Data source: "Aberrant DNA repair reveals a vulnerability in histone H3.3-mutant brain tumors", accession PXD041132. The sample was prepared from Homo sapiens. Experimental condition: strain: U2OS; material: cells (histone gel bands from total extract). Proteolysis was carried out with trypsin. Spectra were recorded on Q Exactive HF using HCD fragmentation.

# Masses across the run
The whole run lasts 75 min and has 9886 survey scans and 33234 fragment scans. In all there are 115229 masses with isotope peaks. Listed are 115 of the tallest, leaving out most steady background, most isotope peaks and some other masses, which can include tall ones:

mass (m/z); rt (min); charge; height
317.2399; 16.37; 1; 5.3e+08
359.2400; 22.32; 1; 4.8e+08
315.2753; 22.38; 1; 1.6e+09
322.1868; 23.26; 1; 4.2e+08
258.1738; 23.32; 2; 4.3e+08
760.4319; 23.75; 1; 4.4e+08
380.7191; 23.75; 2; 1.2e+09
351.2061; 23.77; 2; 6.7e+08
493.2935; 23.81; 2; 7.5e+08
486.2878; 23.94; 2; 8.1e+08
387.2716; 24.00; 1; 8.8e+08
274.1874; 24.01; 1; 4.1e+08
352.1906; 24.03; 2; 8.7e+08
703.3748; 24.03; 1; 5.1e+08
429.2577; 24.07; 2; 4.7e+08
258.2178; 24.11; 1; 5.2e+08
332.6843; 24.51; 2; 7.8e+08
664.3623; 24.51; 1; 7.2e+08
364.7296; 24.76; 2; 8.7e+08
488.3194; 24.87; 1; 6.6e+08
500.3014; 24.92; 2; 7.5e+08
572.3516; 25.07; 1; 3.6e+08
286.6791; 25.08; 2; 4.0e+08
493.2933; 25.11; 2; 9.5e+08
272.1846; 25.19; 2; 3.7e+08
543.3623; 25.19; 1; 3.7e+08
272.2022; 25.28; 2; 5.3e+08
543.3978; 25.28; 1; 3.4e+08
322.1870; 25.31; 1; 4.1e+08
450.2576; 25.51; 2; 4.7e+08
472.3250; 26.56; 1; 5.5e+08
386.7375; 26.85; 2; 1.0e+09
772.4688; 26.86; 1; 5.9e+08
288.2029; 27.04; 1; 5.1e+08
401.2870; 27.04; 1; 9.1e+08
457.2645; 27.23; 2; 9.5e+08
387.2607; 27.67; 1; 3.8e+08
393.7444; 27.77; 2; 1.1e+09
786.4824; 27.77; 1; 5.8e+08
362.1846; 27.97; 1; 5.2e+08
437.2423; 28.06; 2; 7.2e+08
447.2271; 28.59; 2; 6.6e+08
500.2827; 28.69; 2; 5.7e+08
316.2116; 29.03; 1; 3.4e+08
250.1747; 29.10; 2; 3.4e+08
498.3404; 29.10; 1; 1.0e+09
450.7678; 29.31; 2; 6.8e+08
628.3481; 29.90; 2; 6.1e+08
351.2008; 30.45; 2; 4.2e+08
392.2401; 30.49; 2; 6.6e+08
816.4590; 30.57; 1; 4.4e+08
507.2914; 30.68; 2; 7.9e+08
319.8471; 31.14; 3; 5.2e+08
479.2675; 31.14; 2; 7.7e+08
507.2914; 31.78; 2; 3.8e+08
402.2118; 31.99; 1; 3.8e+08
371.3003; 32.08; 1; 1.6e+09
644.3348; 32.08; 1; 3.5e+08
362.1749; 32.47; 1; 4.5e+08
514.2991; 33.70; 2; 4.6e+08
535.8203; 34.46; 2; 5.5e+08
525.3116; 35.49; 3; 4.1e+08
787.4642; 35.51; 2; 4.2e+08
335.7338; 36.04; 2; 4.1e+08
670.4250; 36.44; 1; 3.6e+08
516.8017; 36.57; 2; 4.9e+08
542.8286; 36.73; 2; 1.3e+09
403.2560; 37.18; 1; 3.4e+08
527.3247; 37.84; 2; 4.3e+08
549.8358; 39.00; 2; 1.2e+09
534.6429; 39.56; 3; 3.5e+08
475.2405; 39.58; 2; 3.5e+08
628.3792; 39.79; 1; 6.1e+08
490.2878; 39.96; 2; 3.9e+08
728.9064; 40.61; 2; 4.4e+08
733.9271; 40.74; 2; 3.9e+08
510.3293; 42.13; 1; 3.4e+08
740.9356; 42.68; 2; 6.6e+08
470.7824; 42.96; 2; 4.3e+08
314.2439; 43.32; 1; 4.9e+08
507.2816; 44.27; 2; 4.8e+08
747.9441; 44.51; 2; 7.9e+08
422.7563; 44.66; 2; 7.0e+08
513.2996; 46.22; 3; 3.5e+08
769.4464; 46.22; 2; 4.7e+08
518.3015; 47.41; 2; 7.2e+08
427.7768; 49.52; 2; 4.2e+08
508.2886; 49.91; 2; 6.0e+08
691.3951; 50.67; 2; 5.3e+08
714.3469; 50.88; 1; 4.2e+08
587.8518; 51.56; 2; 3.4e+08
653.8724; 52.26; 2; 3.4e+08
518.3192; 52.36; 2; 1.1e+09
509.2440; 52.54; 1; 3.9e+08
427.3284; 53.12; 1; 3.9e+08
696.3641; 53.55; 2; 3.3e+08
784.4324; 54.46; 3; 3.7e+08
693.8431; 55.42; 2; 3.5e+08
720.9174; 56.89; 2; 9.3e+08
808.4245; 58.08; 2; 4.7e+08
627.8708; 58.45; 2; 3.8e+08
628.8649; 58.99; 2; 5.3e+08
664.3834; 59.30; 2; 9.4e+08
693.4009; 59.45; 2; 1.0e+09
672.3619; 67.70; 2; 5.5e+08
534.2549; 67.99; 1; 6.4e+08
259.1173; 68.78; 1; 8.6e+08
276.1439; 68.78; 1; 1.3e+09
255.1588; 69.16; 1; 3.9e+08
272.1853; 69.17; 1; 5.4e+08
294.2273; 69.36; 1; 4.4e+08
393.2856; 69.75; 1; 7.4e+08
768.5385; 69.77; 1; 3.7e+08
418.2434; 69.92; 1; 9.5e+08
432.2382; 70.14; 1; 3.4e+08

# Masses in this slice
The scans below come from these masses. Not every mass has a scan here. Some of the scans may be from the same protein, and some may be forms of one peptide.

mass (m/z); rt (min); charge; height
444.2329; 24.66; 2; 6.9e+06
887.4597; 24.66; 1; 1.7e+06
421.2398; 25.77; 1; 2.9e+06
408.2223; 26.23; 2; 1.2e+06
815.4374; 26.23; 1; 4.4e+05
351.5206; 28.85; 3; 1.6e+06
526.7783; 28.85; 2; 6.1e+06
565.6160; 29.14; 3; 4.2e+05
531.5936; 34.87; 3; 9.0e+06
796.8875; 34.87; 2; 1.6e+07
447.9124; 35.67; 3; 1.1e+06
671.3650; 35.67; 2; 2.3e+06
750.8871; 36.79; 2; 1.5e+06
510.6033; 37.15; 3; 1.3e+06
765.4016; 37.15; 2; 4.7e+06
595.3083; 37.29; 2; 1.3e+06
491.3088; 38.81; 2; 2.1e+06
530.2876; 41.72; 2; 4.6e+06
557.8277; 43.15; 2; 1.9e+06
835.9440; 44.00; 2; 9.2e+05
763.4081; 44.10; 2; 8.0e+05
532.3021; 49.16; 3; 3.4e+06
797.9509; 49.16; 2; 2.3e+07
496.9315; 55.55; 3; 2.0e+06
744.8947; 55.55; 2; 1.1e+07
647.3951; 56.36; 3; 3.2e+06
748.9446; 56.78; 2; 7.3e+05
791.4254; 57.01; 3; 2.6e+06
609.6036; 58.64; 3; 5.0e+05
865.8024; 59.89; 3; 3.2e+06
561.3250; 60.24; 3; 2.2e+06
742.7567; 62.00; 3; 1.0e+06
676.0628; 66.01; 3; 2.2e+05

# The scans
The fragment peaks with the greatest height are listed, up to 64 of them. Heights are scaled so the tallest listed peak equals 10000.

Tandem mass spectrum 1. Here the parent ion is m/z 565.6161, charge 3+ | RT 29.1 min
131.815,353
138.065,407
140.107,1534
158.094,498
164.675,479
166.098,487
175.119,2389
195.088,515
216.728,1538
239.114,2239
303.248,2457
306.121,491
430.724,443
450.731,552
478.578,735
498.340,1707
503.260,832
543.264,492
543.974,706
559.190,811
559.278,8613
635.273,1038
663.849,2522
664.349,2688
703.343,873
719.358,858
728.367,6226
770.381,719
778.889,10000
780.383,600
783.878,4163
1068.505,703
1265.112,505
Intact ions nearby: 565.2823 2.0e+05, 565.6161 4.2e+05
Best candidate: HTEGK(prop)PERAEAQER isolated at M+1 - 90%
Interpreted peaks: [(158.094, "y1-NH3"), (175.119, "y1"), (239.114, "b2"), (503.260, "y4"), (559.278, "precursor-H2O+++"), (663.849, "y11++"), (664.349, "y11++ isotope"), (703.343, "y6"), (719.358, "y12-H2O++"), (728.367, "y12++"), (770.381, "y13-NH3++"), (778.889, "y13++"), (1068.505, "y9-NH3")]

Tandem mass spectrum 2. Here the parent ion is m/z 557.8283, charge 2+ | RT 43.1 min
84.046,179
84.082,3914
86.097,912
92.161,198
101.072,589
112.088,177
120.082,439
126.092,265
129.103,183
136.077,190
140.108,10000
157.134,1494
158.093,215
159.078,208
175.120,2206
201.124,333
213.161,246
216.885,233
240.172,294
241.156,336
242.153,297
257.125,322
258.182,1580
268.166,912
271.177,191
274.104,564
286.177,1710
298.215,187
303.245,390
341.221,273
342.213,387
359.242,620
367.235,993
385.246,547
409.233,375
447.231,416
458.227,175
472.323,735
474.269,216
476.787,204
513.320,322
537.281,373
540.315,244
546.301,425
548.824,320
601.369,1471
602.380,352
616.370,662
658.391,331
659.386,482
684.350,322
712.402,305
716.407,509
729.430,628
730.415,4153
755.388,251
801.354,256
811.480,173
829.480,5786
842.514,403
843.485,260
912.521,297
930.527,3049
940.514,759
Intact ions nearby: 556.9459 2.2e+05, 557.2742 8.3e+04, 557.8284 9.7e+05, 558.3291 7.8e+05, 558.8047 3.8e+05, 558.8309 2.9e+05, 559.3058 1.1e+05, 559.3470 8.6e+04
Best candidate: K(prop)TVEEIK(prop)R - 90%
Interpreted peaks: [(84.046, "imm. E-H2O"), (86.097, "imm. L/I"), (112.088, "imm. R-NH3"), (157.134, "a1"), (158.093, "y1-NH3"), (175.120, "y1"), (201.124, "internal TV"), (258.182, "a2"), (268.166, "b2-H2O"), (286.177, "b2"), (298.215, "internal IK(prop)"), (342.213, "y2-NH3"), (359.242, "y2"), (367.235, "b3-H2O"), (385.246, "b3"), (472.323, "y3"), (548.824, "precursor-H2O++"), (601.369, "y4"), (712.402, "y5-H2O"), (730.415, "y5"), (829.480, "y6"), (912.521, "y7-H2O"), (930.527, "y7")]

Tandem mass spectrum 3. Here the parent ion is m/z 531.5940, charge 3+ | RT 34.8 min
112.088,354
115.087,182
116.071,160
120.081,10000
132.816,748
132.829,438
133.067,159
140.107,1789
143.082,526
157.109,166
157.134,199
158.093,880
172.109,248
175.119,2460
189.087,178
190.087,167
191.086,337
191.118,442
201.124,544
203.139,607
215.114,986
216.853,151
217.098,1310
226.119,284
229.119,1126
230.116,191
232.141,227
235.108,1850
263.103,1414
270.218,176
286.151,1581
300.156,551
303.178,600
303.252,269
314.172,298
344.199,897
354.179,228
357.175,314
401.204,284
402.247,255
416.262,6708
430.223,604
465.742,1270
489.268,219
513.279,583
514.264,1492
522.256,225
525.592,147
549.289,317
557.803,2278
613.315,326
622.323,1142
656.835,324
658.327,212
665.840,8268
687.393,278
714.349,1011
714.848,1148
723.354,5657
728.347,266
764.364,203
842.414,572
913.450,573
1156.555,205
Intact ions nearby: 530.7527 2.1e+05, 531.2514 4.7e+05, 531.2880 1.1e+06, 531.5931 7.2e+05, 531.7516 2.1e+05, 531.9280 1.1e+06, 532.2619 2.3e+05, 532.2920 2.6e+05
Best candidate: FDSEK(prop)AGDREVQR - 90%
Interpreted peaks: [(112.088, "imm. R-NH3"), (120.081, "imm. F"), (157.109, "y1-H2O"), (158.093, "y1-NH3"), (175.119, "y1"), (201.124, "internal EV-CO"), (229.119, "internal EV"), (235.108, "a2"), (263.103, "b2"), (286.151, "y2-NH3"), (303.178, "y2"), (314.172, "internal EK(prop)"), (344.199, "y5++"), (357.175, "internal EVQ"), (401.204, "internal SEK(prop)"), (402.247, "y3"), (430.223, "y7++"), (465.742, "y8++"), (513.279, "y4-H2O"), (514.264, "y4-NH3"), (525.592, "precursor-H2O+++"), (549.289, "y9-NH3++"), (557.803, "y9++"), (613.315, "y10-H2O++"), (622.323, "y10++"), (656.835, "y11-H2O++"), (665.840, "y11++"), (687.393, "y5"), (714.349, "y12-H2O++"), (714.848, "y12-H2O++ isotope"), (723.354, "y12++"), (842.414, "y7-NH3"), (913.450, "y8-NH3")]

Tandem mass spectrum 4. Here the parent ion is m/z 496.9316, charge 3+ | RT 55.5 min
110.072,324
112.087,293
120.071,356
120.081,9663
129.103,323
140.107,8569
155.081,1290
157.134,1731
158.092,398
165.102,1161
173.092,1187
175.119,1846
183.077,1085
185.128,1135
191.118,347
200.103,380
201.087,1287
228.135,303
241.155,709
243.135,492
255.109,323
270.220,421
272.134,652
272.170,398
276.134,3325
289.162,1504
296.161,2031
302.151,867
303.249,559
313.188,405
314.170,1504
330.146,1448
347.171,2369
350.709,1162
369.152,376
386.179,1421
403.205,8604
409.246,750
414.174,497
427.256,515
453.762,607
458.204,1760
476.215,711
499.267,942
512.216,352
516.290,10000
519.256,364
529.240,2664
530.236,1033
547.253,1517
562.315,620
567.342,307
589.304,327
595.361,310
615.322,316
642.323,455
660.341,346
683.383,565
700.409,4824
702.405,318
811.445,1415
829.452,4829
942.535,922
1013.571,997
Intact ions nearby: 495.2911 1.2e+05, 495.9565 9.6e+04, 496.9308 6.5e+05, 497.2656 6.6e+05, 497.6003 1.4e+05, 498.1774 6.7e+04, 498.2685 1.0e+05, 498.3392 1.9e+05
Best candidate: EAFQALEK(prop)LNNR - 90%
Interpreted peaks: [(112.087, "imm. R-NH3"), (120.081, "imm. F"), (157.134, "internal AL-CO"), (158.092, "y1-NH3"), (173.092, "a2"), (175.119, "y1"), (183.077, "b2-H2O"), (185.128, "internal AL"), (200.103, "internal QA"), (201.087, "b2"), (228.135, "internal LN"), (243.135, "internal LE"), (272.134, "y2-NH3"), (276.134, "internal FQ"), (289.162, "y2"), (296.161, "internal EK(prop)-H2O"), (313.188, "internal QAL"), (314.170, "internal EK(prop)"), (330.146, "b3-H2O"), (347.171, "internal AFQ"), (350.709, "y5++"), (386.179, "y3-NH3"), (403.205, "y3"), (409.246, "internal LEK(prop)-H2O"), (427.256, "internal LEK(prop)"), (458.204, "b4-H2O"), (476.215, "b4"), (499.267, "y4-NH3"), (516.290, "y4"), (519.256, "a5"), (529.240, "b5-H2O"), (547.253, "b5"), (562.315, "y9-H2O++"), (642.323, "b6-H2O"), (660.341, "b6"), (683.383, "y5-NH3"), (700.409, "y5"), (811.445, "y6-H2O"), (829.452, "y6"), (942.535, "y7"), (1013.571, "y8")]

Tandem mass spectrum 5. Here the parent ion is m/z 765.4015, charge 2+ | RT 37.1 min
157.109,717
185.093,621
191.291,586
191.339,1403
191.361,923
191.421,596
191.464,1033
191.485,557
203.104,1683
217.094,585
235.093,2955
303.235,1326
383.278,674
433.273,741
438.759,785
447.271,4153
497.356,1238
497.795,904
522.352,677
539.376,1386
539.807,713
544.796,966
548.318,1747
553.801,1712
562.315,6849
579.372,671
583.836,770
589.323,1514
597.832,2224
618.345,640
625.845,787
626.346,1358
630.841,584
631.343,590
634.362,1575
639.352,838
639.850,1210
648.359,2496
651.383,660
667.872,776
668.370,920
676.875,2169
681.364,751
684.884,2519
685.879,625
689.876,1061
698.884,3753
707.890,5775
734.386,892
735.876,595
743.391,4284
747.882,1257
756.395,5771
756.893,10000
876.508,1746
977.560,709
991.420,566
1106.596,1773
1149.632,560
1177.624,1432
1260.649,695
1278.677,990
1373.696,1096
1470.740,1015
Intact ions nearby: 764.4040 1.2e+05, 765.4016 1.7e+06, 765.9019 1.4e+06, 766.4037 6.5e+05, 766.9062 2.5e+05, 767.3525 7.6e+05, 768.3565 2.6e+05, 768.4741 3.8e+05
Best candidate: RLIRGPAETEATTD - 99%
Interpreted peaks: [(185.093, "internal TT-H2O"), (203.104, "internal TT"), (235.093, "y2"), (383.278, "b3"), (438.759, "b8-NH3++"), (447.271, "b8++"), (497.795, "b9++"), (522.352, "b4-NH3"), (539.376, "b4"), (553.801, "b10-NH3++"), (562.315, "b10++"), (579.372, "b5-NH3"), (589.323, "b11-NH3++"), (597.832, "b11++"), (639.352, "b12-H2O++"), (639.850, "b12-NH3++"), (648.359, "b12++"), (689.876, "b13-H2O++"), (698.884, "b13++"), (756.395, "precursor-H2O++"), (756.893, "precursor-NH3++"), (876.508, "b8-NH3"), (977.560, "b9-NH3"), (991.420, "y10"), (1106.596, "b10-NH3"), (1177.624, "b11-NH3"), (1278.677, "b12-NH3"), (1373.696, "y13")]

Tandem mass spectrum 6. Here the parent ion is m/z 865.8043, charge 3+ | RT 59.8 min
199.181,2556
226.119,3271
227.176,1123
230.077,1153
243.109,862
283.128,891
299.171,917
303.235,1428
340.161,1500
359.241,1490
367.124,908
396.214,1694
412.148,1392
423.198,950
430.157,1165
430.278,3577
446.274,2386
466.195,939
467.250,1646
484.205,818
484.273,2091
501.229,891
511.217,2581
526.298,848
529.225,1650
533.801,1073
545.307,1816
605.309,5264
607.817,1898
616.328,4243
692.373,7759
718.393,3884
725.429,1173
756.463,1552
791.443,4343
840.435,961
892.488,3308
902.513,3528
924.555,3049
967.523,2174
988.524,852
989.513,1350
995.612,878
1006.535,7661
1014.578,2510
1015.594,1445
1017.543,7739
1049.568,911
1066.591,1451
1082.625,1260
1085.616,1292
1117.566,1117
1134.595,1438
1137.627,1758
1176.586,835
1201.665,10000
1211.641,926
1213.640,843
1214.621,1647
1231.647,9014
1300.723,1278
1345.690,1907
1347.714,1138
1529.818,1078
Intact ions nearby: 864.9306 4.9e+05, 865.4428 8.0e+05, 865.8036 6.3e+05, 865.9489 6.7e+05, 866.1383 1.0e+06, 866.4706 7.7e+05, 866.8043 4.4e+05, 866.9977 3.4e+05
Best candidate: LIGDAAK(prop)NQVALNPQNTVFDAK(prop)R - 85%
Interpreted peaks: [(199.181, "a2"), (226.119, "internal PQ"), (227.176, "b2"), (243.109, "internal NQ"), (299.171, "internal K(prop)N"), (340.161, "internal NPQ"), (359.241, "y2"), (430.278, "y3"), (526.298, "internal K(prop)NQV"), (533.801, "b10++"), (545.307, "y4"), (607.817, "y10-NH3++"), (616.328, "y10++"), (692.373, "y5"), (725.429, "b7"), (791.443, "y6"), (892.488, "y7"), (967.523, "b9"), (988.524, "y8-H2O"), (989.513, "y8-NH3"), (1006.535, "y8"), (1017.543, "b19-NH3++"), (1049.568, "b10-NH3"), (1066.591, "b10"), (1117.566, "y9-NH3"), (1134.595, "y9"), (1137.627, "b11"), (1213.640, "y10-H2O"), (1214.621, "y10-NH3"), (1231.647, "y10"), (1345.690, "y11"), (1529.818, "y13")]

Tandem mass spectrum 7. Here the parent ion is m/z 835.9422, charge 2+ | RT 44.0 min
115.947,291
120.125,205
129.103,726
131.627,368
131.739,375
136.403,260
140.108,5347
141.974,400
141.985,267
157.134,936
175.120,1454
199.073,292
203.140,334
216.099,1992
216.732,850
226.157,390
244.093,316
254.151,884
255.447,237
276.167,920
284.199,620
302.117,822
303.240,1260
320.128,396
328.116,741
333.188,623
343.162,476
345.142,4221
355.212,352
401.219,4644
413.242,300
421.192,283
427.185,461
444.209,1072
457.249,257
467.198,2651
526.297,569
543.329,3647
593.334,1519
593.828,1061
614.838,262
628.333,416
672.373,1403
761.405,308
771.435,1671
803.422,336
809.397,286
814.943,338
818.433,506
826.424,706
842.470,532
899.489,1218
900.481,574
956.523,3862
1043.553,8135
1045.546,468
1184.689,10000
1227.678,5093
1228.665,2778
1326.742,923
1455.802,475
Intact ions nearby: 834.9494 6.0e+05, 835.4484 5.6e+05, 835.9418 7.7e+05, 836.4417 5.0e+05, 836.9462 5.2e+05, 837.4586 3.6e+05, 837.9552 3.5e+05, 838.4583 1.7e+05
Best candidate: TNEVK(prop)SGGAVEPLGTR - 90%
Interpreted peaks: [(175.120, "y1"), (199.073, "b2-NH3"), (216.099, "b2"), (244.093, "internal NE"), (276.167, "y2"), (284.199, "internal VK(prop)"), (328.116, "b3-NH3"), (333.188, "y3"), (343.162, "internal NEV"), (345.142, "b3"), (413.242, "internal EVK(prop)"), (427.185, "b4-NH3"), (444.209, "b4"), (526.297, "y5-NH3"), (543.329, "y5"), (628.333, "b5"), (672.373, "y6"), (771.435, "y7"), (842.470, "y8"), (899.489, "y9"), (956.523, "y10"), (1043.553, "y11"), (1227.678, "y12"), (1326.742, "y13"), (1455.802, "y14")]

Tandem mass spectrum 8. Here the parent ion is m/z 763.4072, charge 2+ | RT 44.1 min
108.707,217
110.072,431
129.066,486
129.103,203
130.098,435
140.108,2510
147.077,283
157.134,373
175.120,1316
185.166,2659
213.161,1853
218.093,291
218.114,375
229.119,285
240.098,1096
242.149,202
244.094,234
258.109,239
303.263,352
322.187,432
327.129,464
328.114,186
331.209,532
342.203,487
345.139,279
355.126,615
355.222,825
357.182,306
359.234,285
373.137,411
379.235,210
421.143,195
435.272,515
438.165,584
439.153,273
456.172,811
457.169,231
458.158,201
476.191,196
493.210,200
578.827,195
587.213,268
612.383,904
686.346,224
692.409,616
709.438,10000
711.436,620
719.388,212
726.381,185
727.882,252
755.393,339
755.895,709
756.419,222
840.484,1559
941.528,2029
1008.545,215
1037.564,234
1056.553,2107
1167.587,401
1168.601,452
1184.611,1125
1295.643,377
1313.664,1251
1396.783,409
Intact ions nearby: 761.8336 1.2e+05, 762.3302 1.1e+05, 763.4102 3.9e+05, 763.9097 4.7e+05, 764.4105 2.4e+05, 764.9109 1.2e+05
Best candidate: IVEQDTMPPK(prop)GVR - 90%
Interpreted peaks: [(175.120, "y1"), (185.166, "a2"), (213.161, "b2"), (229.119, "internal VE"), (240.098, "internal EQ-H2O"), (242.149, "internal K(prop)G"), (244.094, "internal QD"), (258.109, "internal EQ"), (327.129, "internal QDT-H2O"), (331.209, "y3"), (342.203, "b3"), (345.139, "internal QDT"), (355.126, "internal EQD-H2O"), (355.222, "y6++"), (373.137, "internal EQD"), (379.235, "internal PPK(prop)"), (612.383, "y5"), (686.346, "b6"), (692.409, "y6-NH3"), (709.438, "y6"), (840.484, "y7"), (941.528, "y8"), (1056.553, "y9"), (1167.587, "y10-NH3"), (1184.611, "y10"), (1295.643, "y11-H2O"), (1313.664, "y11")]

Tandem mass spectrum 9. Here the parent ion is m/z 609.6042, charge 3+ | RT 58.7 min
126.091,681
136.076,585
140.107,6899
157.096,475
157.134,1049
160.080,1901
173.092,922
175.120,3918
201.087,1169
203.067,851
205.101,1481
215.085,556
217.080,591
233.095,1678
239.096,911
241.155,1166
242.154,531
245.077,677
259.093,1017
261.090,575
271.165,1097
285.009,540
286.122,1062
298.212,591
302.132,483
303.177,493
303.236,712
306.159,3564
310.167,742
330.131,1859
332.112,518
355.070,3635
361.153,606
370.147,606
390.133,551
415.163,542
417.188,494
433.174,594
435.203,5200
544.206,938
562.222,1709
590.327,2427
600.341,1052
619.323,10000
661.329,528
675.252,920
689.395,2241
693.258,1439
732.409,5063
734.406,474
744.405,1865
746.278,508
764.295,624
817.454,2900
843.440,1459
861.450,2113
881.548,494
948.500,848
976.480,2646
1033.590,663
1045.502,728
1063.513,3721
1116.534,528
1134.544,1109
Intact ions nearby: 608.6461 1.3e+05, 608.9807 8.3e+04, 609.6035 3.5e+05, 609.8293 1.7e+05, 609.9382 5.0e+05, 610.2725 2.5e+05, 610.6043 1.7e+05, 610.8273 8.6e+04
Best candidate: MTAEEMASDELK(prop)EMR - 90%
Interpreted peaks: [(173.092, "internal TA"), (175.120, "y1"), (201.087, "internal AE"), (203.067, "internal SD"), (205.101, "a2"), (215.085, "b2-H2O"), (217.080, "internal DE-CO"), (233.095, "b2"), (245.077, "internal DE"), (259.093, "internal EE"), (261.090, "internal EM"), (286.122, "b3-H2O"), (298.212, "internal LK(prop)"), (302.132, "internal TAE"), (306.159, "y2"), (310.167, "y4++"), (330.131, "internal AEE"), (332.112, "internal SDE"), (390.133, "internal EEM"), (415.163, "b4-H2O"), (417.188, "y3-H2O"), (433.174, "b4"), (435.203, "y3"), (544.206, "b5-H2O"), (562.222, "b5"), (619.323, "y4"), (675.252, "b6-H2O"), (693.258, "b6"), (732.409, "y5"), (746.278, "b7-H2O"), (764.295, "b7"), (843.440, "y6-H2O"), (861.450, "y6"), (976.480, "y7"), (1045.502, "y8-H2O"), (1063.513, "y8"), (1116.534, "y9-H2O"), (1134.544, "y9")]

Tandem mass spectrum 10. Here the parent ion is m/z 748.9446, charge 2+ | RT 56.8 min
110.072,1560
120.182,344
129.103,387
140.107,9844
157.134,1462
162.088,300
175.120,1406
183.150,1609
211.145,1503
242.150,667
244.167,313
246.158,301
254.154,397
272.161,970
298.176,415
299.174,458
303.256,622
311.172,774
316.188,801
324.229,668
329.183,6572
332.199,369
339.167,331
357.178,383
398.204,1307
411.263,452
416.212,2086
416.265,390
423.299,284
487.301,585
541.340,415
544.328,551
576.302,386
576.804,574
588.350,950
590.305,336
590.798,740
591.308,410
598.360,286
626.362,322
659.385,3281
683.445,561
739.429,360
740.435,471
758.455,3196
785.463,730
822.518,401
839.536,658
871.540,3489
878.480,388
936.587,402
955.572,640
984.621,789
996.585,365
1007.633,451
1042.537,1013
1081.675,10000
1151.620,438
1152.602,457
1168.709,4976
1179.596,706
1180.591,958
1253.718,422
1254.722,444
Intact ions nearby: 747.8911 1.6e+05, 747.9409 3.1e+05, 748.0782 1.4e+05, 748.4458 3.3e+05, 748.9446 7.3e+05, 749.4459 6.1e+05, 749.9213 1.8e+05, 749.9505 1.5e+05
Best candidate: SGK(prop)SPILVATAVAAR - 90%
Interpreted peaks: [(175.120, "y1"), (183.150, "internal PI-CO"), (211.145, "internal PI"), (242.150, "internal GK(prop)"), (244.167, "internal K(prop)S-CO"), (246.158, "y2"), (272.161, "internal K(prop)S"), (298.176, "internal SPI"), (311.172, "b3-H2O"), (324.229, "internal PIL"), (329.183, "b3"), (398.204, "b4-H2O"), (411.263, "internal SPIL"), (416.212, "b4"), (416.265, "y4"), (423.299, "internal PILV"), (487.301, "y5"), (541.340, "y11++"), (588.350, "y6"), (659.385, "y7"), (739.429, "b7"), (740.435, "precursor-NH3++"), (758.455, "y8"), (871.540, "y9"), (984.621, "y10"), (1081.675, "y11"), (1168.709, "y12")]

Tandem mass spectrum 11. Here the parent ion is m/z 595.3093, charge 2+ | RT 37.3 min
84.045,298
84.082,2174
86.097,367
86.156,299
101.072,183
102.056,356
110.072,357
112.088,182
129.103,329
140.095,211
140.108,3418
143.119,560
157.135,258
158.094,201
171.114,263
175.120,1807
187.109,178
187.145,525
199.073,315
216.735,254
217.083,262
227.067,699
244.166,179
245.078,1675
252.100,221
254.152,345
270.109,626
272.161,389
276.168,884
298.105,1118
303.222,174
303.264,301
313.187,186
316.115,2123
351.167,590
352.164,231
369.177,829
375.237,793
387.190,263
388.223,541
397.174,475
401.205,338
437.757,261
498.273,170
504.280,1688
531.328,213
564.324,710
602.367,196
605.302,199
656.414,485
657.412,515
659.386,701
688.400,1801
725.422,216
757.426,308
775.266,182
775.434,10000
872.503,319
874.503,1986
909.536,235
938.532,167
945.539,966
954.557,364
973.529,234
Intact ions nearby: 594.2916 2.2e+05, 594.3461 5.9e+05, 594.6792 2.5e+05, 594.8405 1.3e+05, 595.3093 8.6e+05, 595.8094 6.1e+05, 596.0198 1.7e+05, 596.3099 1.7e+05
Best candidate: EDAVSK(prop)EVTR - 90%
Interpreted peaks: [(84.045, "imm. E-H2O"), (102.056, "a1"), (112.088, "imm. R-NH3"), (143.119, "internal AV-CO"), (158.094, "y1-NH3"), (171.114, "internal AV"), (175.120, "y1"), (187.109, "internal VS"), (217.083, "a2"), (227.067, "b2-H2O"), (244.166, "internal SK(prop)-CO"), (245.078, "b2"), (254.152, "internal SK(prop)-H2O"), (272.161, "internal SK(prop)"), (276.168, "y2"), (298.105, "b3-H2O"), (316.115, "b3"), (375.237, "y3"), (388.223, "y6++"), (397.174, "b4-H2O"), (401.205, "internal SK(prop)E"), (437.757, "y7++"), (504.280, "y4"), (688.400, "y5"), (757.426, "y6-H2O"), (775.434, "y6"), (874.503, "y7"), (945.539, "y8")]

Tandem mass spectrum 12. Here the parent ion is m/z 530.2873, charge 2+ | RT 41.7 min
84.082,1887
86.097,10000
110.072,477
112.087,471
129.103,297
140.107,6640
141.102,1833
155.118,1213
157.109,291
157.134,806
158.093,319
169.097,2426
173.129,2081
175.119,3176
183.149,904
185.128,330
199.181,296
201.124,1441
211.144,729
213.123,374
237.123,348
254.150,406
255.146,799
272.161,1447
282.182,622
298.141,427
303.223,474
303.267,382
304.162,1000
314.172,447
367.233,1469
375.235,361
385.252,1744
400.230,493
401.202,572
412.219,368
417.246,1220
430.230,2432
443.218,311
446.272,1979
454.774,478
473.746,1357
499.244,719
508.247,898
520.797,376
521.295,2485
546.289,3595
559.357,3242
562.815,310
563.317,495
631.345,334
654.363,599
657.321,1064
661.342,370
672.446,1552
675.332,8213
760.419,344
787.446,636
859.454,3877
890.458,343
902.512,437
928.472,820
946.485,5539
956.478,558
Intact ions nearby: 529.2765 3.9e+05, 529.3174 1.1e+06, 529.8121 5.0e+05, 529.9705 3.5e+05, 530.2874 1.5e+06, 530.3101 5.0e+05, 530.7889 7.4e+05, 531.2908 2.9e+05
Best candidate: LSK(prop)EEIER - 90%
Interpreted peaks: [(86.097, "imm. L/I"), (112.087, "imm. R-NH3"), (157.109, "y1-H2O"), (158.093, "y1-NH3"), (173.129, "a2"), (175.119, "y1"), (201.124, "b2"), (254.150, "internal SK(prop)-H2O"), (272.161, "internal SK(prop)"), (304.162, "y2"), (314.172, "internal K(prop)E"), (367.233, "b3-H2O"), (401.202, "internal SK(prop)E"), (417.246, "y3"), (430.230, "y6++"), (473.746, "y7++"), (546.289, "y4"), (657.321, "y5-H2O"), (675.332, "y5"), (859.454, "y6"), (928.472, "y7-H2O"), (946.485, "y7")]

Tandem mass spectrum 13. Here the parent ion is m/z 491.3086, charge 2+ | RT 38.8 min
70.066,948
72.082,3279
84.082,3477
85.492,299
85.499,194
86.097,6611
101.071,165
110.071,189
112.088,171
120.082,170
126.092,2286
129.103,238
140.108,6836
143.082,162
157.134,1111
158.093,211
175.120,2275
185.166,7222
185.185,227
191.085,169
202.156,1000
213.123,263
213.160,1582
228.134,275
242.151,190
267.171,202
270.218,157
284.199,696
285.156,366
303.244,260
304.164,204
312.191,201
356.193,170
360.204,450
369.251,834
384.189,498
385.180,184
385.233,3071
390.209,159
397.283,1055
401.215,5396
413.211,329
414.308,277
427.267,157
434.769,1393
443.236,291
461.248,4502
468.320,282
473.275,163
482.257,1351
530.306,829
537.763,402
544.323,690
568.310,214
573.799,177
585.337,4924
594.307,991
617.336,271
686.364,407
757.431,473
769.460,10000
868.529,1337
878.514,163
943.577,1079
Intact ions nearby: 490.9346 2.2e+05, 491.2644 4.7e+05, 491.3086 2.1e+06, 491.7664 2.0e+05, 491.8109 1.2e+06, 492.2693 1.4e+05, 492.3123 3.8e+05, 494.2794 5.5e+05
Best candidate: LVK(prop)K(prop)PER - 90%
Interpreted peaks: [(70.066, "imm. P"), (72.082, "imm. V"), (86.097, "imm. L/I"), (112.088, "imm. R-NH3"), (158.093, "y1-NH3"), (175.120, "y1"), (185.166, "a2"), (213.160, "b2"), (284.199, "internal VK(prop)"), (304.164, "y2"), (369.251, "internal K(prop)K(prop)"), (384.189, "y3-NH3"), (385.233, "y5++"), (397.283, "b3"), (401.215, "y3"), (434.769, "y6++"), (468.320, "internal VK(prop)K(prop)"), (568.310, "y4-NH3"), (585.337, "y4"), (769.460, "y5"), (868.529, "y6")]

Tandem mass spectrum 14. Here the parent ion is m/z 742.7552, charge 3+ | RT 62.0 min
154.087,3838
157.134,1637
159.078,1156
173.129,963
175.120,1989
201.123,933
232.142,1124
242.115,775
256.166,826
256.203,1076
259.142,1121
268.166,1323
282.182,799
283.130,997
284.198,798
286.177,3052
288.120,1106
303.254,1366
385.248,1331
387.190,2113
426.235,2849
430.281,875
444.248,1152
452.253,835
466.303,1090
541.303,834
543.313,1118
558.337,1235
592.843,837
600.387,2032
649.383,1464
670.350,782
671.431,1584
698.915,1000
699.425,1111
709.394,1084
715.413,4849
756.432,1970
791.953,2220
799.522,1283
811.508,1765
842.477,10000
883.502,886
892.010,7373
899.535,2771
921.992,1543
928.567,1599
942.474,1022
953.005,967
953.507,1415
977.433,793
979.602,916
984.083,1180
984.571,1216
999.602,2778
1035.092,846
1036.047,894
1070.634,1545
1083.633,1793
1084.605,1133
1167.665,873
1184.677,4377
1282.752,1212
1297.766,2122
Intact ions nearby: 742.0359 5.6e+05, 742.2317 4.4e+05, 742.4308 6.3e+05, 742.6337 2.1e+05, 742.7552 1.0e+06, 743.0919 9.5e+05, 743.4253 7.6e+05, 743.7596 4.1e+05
Best candidate: SATK(prop)VTADVINAAEKLQVVGR - 90%
Interpreted peaks: [(159.078, "b2"), (173.129, "internal VT-CO"), (175.120, "y1"), (201.123, "internal VT"), (232.142, "y2"), (242.115, "b3-H2O"), (256.166, "internal VVG"), (256.203, "internal K(prop)V-CO"), (268.166, "internal TK(prop)-H2O"), (284.198, "internal K(prop)V"), (286.177, "internal TK(prop)"), (288.120, "internal TAD"), (385.248, "internal TK(prop)V"), (387.190, "internal VTAD"), (426.235, "b4-H2O"), (430.281, "y4"), (444.248, "b4"), (541.303, "y5-NH3"), (543.313, "b5"), (558.337, "y5"), (592.843, "y11++"), (649.383, "y12++"), (671.431, "y6"), (698.915, "y13++"), (756.432, "y14++"), (791.953, "y15++"), (799.522, "y7"), (842.477, "y16++"), (883.502, "y17-NH3++"), (892.010, "y17++"), (928.567, "y8"), (984.083, "y18++"), (999.602, "y9"), (1070.634, "y10"), (1167.665, "y11-NH3"), (1184.677, "y11"), (1297.766, "y12")]

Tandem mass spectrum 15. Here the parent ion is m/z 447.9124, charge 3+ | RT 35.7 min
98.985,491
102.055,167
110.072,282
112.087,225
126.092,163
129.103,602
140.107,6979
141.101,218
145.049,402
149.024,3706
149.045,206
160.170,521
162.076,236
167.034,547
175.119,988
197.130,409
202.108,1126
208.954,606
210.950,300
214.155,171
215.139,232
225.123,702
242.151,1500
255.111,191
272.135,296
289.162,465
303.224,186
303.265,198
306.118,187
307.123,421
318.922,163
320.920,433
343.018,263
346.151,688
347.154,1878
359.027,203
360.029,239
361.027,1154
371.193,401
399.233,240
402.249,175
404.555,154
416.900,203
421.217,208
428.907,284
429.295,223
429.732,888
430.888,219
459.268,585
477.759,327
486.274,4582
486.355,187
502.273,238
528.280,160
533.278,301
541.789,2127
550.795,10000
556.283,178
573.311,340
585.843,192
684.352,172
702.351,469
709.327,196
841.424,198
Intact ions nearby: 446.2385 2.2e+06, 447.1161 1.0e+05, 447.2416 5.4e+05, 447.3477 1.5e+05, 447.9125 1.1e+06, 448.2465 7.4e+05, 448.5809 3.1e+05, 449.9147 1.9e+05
Best candidate: GK(prop)ELRENGINR - 90%
Interpreted peaks: [(102.055, "imm. E"), (112.087, "imm. R-NH3"), (175.119, "y1"), (214.155, "a2"), (225.123, "b2-NH3"), (242.151, "b2"), (272.135, "y2-NH3"), (289.162, "y2"), (371.193, "b3"), (399.233, "internal ELR"), (402.249, "y3"), (421.217, "y7-NH3++"), (428.907, "y10+++"), (429.732, "y7++"), (459.268, "y4"), (477.759, "y8-NH3++"), (486.274, "y8++"), (528.280, "internal ELRE"), (541.789, "y9-H2O++"), (550.795, "y9++"), (556.283, "y5-NH3"), (573.311, "y5"), (702.351, "y6"), (841.424, "y7-NH3")]

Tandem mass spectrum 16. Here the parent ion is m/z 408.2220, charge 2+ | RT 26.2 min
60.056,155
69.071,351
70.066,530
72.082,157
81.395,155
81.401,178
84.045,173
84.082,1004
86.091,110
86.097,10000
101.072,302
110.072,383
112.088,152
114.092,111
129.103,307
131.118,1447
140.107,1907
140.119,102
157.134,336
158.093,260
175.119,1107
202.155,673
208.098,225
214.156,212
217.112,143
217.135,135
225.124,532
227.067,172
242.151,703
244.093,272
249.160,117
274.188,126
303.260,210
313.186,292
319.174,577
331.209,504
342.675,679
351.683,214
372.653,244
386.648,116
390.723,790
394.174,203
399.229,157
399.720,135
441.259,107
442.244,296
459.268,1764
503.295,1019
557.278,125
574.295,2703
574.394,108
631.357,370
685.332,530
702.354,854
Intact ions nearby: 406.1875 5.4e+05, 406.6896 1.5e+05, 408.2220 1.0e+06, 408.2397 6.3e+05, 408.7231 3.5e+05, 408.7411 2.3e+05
Best candidate: IQDQGVR - 99%
Interpreted peaks: [(72.082, "imm. V"), (84.045, "imm. Q-NH3"), (86.097, "imm. L/I"), (101.072, "imm. Q"), (112.088, "imm. R-NH3"), (158.093, "y1-NH3"), (175.119, "y1"), (214.156, "a2"), (225.124, "b2-NH3"), (242.151, "b2"), (244.093, "internal QD"), (274.188, "y2"), (331.209, "y3"), (342.675, "y6-H2O++"), (351.683, "y6++"), (441.259, "y4-H2O"), (442.244, "y4-NH3"), (459.268, "y4"), (574.295, "y5"), (685.332, "y6-NH3"), (702.354, "y6")]

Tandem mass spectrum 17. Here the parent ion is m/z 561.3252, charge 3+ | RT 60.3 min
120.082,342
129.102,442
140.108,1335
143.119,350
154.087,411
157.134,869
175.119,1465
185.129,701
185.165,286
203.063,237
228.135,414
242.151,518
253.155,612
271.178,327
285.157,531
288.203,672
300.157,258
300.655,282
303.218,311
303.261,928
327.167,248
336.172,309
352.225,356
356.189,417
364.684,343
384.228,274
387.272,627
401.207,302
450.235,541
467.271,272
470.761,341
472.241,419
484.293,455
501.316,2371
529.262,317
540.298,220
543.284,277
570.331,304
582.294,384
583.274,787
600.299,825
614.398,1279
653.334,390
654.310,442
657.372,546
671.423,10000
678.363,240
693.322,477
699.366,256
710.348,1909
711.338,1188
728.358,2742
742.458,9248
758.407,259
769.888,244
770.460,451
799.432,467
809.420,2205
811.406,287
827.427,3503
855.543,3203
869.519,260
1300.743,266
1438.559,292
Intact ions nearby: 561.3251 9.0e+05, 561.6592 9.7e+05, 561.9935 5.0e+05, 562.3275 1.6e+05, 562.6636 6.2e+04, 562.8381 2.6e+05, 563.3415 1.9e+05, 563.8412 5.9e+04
Best candidate: QATK(prop)DAGVIAGLNVLR - 75%
Interpreted peaks: [(157.134, "internal IA-CO"), (175.119, "y1"), (185.129, "internal IA"), (228.135, "internal LN"), (242.151, "internal IAG"), (271.178, "y2-NH3"), (285.157, "internal GLN"), (288.203, "y2"), (300.157, "internal K(prop)D"), (300.655, "b5++"), (327.167, "b6-H2O++"), (336.172, "b6++"), (364.684, "b7++"), (387.272, "y3"), (401.207, "internal TK(prop)D"), (470.761, "b9++"), (472.241, "internal ATK(prop)D"), (484.293, "y4-NH3"), (501.316, "y4"), (582.294, "b5-H2O"), (583.274, "b5-NH3"), (600.299, "b5"), (614.398, "y5"), (654.310, "b6-NH3"), (671.423, "y6"), (710.348, "b7-H2O"), (711.338, "b7-NH3"), (728.358, "b7"), (742.458, "y7"), (799.432, "a8"), (809.420, "b8-H2O"), (827.427, "b8"), (855.543, "y8")]

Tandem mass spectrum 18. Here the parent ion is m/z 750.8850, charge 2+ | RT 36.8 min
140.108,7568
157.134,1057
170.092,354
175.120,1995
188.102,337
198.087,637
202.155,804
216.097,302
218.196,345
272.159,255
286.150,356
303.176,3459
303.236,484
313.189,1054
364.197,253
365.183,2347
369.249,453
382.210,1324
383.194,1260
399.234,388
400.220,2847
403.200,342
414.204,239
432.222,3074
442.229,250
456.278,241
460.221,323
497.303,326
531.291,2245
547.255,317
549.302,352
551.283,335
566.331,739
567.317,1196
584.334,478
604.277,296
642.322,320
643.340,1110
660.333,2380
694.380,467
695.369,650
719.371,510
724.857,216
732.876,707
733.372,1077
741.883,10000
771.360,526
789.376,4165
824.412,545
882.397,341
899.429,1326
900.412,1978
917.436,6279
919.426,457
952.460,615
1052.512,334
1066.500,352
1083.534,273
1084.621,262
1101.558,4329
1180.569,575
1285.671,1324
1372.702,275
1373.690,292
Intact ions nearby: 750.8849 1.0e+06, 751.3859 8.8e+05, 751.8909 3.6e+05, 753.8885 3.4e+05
Best candidate: QSK(prop)K(prop)QEEVEQR - 90%
Interpreted peaks: [(175.120, "y1"), (188.102, "a2"), (198.087, "b2-H2O"), (216.097, "b2"), (272.159, "internal SK(prop)"), (286.150, "y2-NH3"), (303.176, "y2"), (313.189, "internal K(prop)Q"), (369.249, "internal K(prop)K(prop)"), (382.210, "b3-H2O"), (383.194, "b3-NH3"), (400.220, "b3"), (432.222, "y3"), (442.229, "internal K(prop)QE"), (531.291, "y4"), (551.283, "y8++"), (566.331, "b4-H2O"), (567.317, "b4-NH3"), (642.322, "y5-H2O"), (643.340, "y9++"), (660.333, "y5"), (695.369, "b5-NH3"), (741.883, "precursor-H2O++"), (771.360, "y6-H2O"), (789.376, "y6"), (824.412, "b6-NH3"), (899.429, "y7-H2O"), (900.412, "y7-NH3"), (917.436, "y7"), (1101.558, "y8"), (1285.671, "y9"), (1372.702, "y10")]

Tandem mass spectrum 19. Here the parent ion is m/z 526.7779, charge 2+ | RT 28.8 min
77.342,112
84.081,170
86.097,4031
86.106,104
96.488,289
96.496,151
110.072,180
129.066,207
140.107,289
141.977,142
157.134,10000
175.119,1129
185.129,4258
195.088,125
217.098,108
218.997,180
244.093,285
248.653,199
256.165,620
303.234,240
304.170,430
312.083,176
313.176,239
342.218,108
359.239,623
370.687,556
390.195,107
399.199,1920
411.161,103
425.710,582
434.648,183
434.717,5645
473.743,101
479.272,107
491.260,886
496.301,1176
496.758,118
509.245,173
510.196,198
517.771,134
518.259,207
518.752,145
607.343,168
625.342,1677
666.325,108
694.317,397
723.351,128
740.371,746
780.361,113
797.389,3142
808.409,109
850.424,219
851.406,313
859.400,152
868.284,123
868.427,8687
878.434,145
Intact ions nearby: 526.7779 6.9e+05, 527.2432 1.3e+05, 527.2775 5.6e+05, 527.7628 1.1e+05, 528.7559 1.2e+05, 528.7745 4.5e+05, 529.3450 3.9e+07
Best candidate: AIAGDEHK(prop)R - 90%
Interpreted peaks: [(86.097, "imm. L/I"), (110.072, "imm. H"), (129.066, "internal AG"), (157.134, "a2"), (175.119, "y1"), (185.129, "b2"), (244.093, "internal AGD"), (256.165, "b3"), (304.170, "y4-H2O++"), (313.176, "y4++"), (342.218, "y2-NH3"), (359.239, "y2"), (370.687, "y5++"), (390.195, "y6-H2O++"), (399.199, "y6++"), (425.710, "y7-H2O++"), (434.717, "y7++"), (479.272, "y3-NH3"), (491.260, "y8++"), (496.301, "y3"), (517.771, "precursor-H2O++"), (518.259, "precursor-NH3++"), (625.342, "y4"), (666.325, "a7"), (694.317, "b7"), (723.351, "y5-NH3"), (740.371, "y5"), (780.361, "y6-NH3"), (797.389, "y6"), (850.424, "y7-H2O"), (851.406, "y7-NH3"), (868.427, "y7"), (878.434, "b8")]

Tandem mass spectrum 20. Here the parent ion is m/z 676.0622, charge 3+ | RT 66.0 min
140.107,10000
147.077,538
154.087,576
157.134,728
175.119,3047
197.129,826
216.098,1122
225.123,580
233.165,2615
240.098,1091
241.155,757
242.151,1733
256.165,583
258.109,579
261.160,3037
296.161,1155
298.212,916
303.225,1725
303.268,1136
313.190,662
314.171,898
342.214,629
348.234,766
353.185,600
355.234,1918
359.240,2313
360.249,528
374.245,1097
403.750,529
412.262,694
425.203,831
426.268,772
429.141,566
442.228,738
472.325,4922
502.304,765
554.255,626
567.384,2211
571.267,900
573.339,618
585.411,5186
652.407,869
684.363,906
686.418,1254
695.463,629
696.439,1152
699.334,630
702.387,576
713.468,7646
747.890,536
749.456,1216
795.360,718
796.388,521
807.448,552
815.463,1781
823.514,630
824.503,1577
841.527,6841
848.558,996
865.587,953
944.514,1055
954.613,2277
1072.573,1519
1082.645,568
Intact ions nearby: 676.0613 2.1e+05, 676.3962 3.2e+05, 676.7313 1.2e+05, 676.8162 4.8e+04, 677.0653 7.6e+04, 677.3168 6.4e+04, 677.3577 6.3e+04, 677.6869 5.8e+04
Best candidate: LFIQK(prop)EEQLQQILK(prop)R - 90%
Interpreted peaks: [(175.119, "y1"), (233.165, "a2"), (240.098, "internal EQ-H2O"), (242.151, "internal IQ"), (258.109, "internal EQ"), (261.160, "b2"), (296.161, "internal K(prop)E-H2O"), (298.212, "internal LK(prop)"), (313.190, "internal QK(prop)"), (314.171, "internal K(prop)E"), (342.214, "y2-NH3"), (355.234, "internal QIL"), (359.240, "y2"), (374.245, "b3"), (442.228, "internal QK(prop)E"), (472.325, "y3"), (502.304, "b4"), (573.339, "internal FIQK(prop)"), (585.411, "y4"), (686.418, "b5"), (696.439, "y5-NH3"), (713.468, "y5"), (815.463, "b6"), (824.503, "y6-NH3"), (841.527, "y6"), (944.514, "b7"), (954.613, "y7"), (1072.573, "b8")]

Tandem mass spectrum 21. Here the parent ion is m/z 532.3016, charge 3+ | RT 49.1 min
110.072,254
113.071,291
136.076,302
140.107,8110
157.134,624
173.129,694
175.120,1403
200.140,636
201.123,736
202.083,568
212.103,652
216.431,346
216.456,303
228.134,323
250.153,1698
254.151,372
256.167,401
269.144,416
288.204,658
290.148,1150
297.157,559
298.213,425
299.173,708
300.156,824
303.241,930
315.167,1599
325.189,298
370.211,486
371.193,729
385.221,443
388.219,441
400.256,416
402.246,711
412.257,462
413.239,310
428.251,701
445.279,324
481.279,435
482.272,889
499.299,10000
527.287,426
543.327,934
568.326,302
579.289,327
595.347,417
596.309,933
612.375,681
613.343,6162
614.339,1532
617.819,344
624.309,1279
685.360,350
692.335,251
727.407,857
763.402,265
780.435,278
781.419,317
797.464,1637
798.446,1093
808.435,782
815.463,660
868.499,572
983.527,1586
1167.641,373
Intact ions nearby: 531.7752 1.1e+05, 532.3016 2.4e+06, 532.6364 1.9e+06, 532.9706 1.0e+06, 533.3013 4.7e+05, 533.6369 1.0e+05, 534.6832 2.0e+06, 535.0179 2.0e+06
Best candidate: ISNLK(prop)DAK(prop)NPNLR - 90%
Interpreted peaks: [(173.129, "a2"), (175.120, "y1"), (200.140, "internal NL-CO"), (201.123, "b2"), (202.083, "internal SN"), (212.103, "internal NP"), (228.134, "internal NL"), (250.153, "y4++"), (256.167, "internal AK(prop)"), (288.204, "y2"), (297.157, "b3-H2O"), (298.213, "internal LK(prop)"), (299.173, "internal K(prop)N"), (300.156, "internal K(prop)D"), (315.167, "b3"), (325.189, "internal PNL"), (370.211, "internal AK(prop)N"), (371.193, "internal K(prop)DA"), (385.221, "y3-NH3"), (400.256, "a4"), (402.246, "y3"), (412.257, "internal NLK(prop)"), (413.239, "internal LK(prop)D"), (428.251, "b4"), (482.272, "y4-NH3"), (499.299, "y4"), (527.287, "internal NLK(prop)D"), (595.347, "b5-NH3"), (612.375, "b5"), (613.343, "y5"), (797.464, "y6"), (868.499, "y7"), (983.527, "y8"), (1167.641, "y9")]

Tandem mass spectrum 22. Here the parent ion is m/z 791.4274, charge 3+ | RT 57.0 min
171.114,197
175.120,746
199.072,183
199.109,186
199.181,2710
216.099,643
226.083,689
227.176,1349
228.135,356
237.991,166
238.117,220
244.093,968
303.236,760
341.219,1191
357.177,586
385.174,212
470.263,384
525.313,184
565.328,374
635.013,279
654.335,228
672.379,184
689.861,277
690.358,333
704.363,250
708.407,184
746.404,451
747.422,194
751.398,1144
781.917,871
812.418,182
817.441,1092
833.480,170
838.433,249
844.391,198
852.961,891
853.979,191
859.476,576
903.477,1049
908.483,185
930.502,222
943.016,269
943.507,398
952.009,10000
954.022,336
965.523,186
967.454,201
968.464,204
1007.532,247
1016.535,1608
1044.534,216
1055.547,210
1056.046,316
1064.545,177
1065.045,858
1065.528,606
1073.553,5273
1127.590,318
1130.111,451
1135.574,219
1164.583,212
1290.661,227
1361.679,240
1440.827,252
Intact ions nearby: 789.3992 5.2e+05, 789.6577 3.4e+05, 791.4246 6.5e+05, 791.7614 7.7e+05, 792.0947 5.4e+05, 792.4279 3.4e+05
Best candidate: IINEPTAAAIAYGLDRTGK(prop)GER - 85%
Interpreted peaks: [(171.114, "internal GL"), (175.120, "y1"), (199.109, "internal PT"), (199.181, "a2"), (216.099, "internal NE-CO"), (226.083, "internal NE-H2O"), (227.176, "b2"), (228.135, "internal IN"), (244.093, "internal NE"), (341.219, "b3"), (357.177, "internal INE"), (470.263, "b4"), (654.335, "y11++"), (689.861, "y12++"), (690.358, "y12++ isotope"), (746.404, "y13++"), (781.917, "y14++"), (817.441, "y15++"), (852.961, "y16++"), (859.476, "y7"), (903.477, "y17++"), (943.016, "y18-H2O++"), (943.507, "y18-NH3++"), (952.009, "y18++"), (1007.532, "y19-H2O++"), (1016.535, "y19++"), (1064.545, "y20-H2O++"), (1065.045, "y20-NH3++"), (1073.553, "y20++"), (1127.590, "y10-NH3"), (1130.111, "y21++"), (1290.661, "y11-NH3"), (1361.679, "y12-NH3")]

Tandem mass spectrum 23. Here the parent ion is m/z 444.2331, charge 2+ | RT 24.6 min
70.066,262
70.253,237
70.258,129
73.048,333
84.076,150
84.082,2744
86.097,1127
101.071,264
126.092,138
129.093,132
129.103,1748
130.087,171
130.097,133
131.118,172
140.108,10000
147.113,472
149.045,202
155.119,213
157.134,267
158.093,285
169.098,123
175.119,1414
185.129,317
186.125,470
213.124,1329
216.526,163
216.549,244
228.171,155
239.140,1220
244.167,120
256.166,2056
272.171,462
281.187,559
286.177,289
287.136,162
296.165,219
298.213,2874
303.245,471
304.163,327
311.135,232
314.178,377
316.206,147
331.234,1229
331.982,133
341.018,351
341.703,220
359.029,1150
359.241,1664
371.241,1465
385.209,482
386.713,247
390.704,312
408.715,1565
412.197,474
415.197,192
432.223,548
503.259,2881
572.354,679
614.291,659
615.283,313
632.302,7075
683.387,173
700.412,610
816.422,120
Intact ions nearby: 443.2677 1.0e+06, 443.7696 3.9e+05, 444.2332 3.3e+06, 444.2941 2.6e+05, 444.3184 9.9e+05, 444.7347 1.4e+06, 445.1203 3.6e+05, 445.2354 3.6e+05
Best candidate: AK(prop)EAQER - 90%
Interpreted peaks: [(101.071, "imm. Q"), (158.093, "y1-NH3"), (175.119, "y1"), (228.171, "a2"), (239.140, "b2-NH3"), (256.166, "b2"), (287.136, "y2-NH3"), (304.163, "y2"), (385.209, "b3"), (408.715, "y6++"), (415.197, "y3-NH3"), (432.223, "y3"), (503.259, "y4"), (614.291, "y5-H2O"), (632.302, "y5"), (816.422, "y6")]

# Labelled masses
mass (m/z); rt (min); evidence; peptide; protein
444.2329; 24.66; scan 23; AK(prop)EAQER; LRRC59
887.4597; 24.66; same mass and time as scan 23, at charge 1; AK(prop)EAQER; LRRC59
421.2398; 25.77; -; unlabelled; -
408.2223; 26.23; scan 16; IQDQGVR; ZPR1
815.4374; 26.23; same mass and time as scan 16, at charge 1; IQDQGVR; ZPR1
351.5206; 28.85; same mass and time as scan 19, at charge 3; AIAGDEHK(prop)R; PPP5C
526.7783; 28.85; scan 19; AIAGDEHK(prop)R; PPP5C
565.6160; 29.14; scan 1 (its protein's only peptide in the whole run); HTEGK(prop)PERAEAQER isolated at M+1; PINX1 (rests on one peptide)
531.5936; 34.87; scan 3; FDSEK(prop)AGDREVQR; PSMC3
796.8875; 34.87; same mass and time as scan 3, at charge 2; FDSEK(prop)AGDREVQR; PSMC3
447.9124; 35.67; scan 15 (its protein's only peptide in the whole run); GK(prop)ELRENGINR; DHPS (rests on one peptide)
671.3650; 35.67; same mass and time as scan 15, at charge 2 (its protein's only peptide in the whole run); GK(prop)ELRENGINR; DHPS (rests on one peptide)
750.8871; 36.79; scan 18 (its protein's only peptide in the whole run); QSK(prop)K(prop)QEEVEQR; PYURF (rests on one peptide)
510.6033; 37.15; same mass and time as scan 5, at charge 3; RLIRGPAETEATTD; TWF1
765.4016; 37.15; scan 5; RLIRGPAETEATTD; TWF1
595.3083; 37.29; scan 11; EDAVSK(prop)EVTR; SSR3
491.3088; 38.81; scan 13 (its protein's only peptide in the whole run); LVK(prop)K(prop)PER; EIF2B4 (or a close relative) (rests on one peptide)
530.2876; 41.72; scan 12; LSK(prop)EEIER; HSPA1A (or a close relative)
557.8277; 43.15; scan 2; K(prop)TVEEIK(prop)R; LPCAT1
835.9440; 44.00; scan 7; TNEVK(prop)SGGAVEPLGTR; ZPR1
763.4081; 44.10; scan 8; IVEQDTMPPK(prop)GVR; DDX3X (or a close relative)
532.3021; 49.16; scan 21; ISNLK(prop)DAK(prop)NPNLR; TCEA1
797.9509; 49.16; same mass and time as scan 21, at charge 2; ISNLK(prop)DAK(prop)NPNLR; TCEA1
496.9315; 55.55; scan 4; EAFQALEK(prop)LNNR; TWF1
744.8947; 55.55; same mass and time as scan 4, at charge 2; EAFQALEK(prop)LNNR; TWF1
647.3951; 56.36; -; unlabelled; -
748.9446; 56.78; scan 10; SGK(prop)SPILVATAVAAR; DDX3X (or a close relative)
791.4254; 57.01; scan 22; IINEPTAAAIAYGLDRTGK(prop)GER; HSPA1A
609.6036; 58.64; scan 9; MTAEEMASDELK(prop)EMR; TCEA1
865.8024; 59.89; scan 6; LIGDAAK(prop)NQVALNPQNTVFDAK(prop)R; HSPA1A
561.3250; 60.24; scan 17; QATK(prop)DAGVIAGLNVLR (uncertain); HSPA1A (or a close relative), if the peptide is right
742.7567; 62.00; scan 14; SATK(prop)VTADVINAAEKLQVVGR; PHGDH
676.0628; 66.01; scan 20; LFIQK(prop)EEQLQQILK(prop)R; MNAT1

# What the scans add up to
- Scans 4 and 5: 2 peptides of Twinfilin-1 (TWF1, Q12792). These scans cover residues 185-196 and 337-350 of its 350 residues.
- Scans 6, 12 and 22: 3 peptides of Heat shock 70 kDa protein 1A (HSPA1A, P0DMV8). These scans cover residues 50-72, 172-193 and 510-517 of its 641 residues. 1 of the peptides could also come from a close relative. Scan 17 may belong here too.
- Scans 7 and 16: 2 peptides of Zinc finger protein ZPR1 (ZPR1, O75312). These scans cover residues 96-102 and 295-310 of its 459 residues.
- Scans 8 and 10: 2 peptides of ATP-dependent RNA helicase DDX3X (DDX3X, O00571). These scans cover residues 364-376 and 489-503 of its 662 residues. Each could also come from a close relative.
- Scans 9 and 21: 2 peptides of Transcription elongation factor A protein 1 (TCEA1, P23193). These scans cover residues 195-207 and 223-237 of its 301 residues.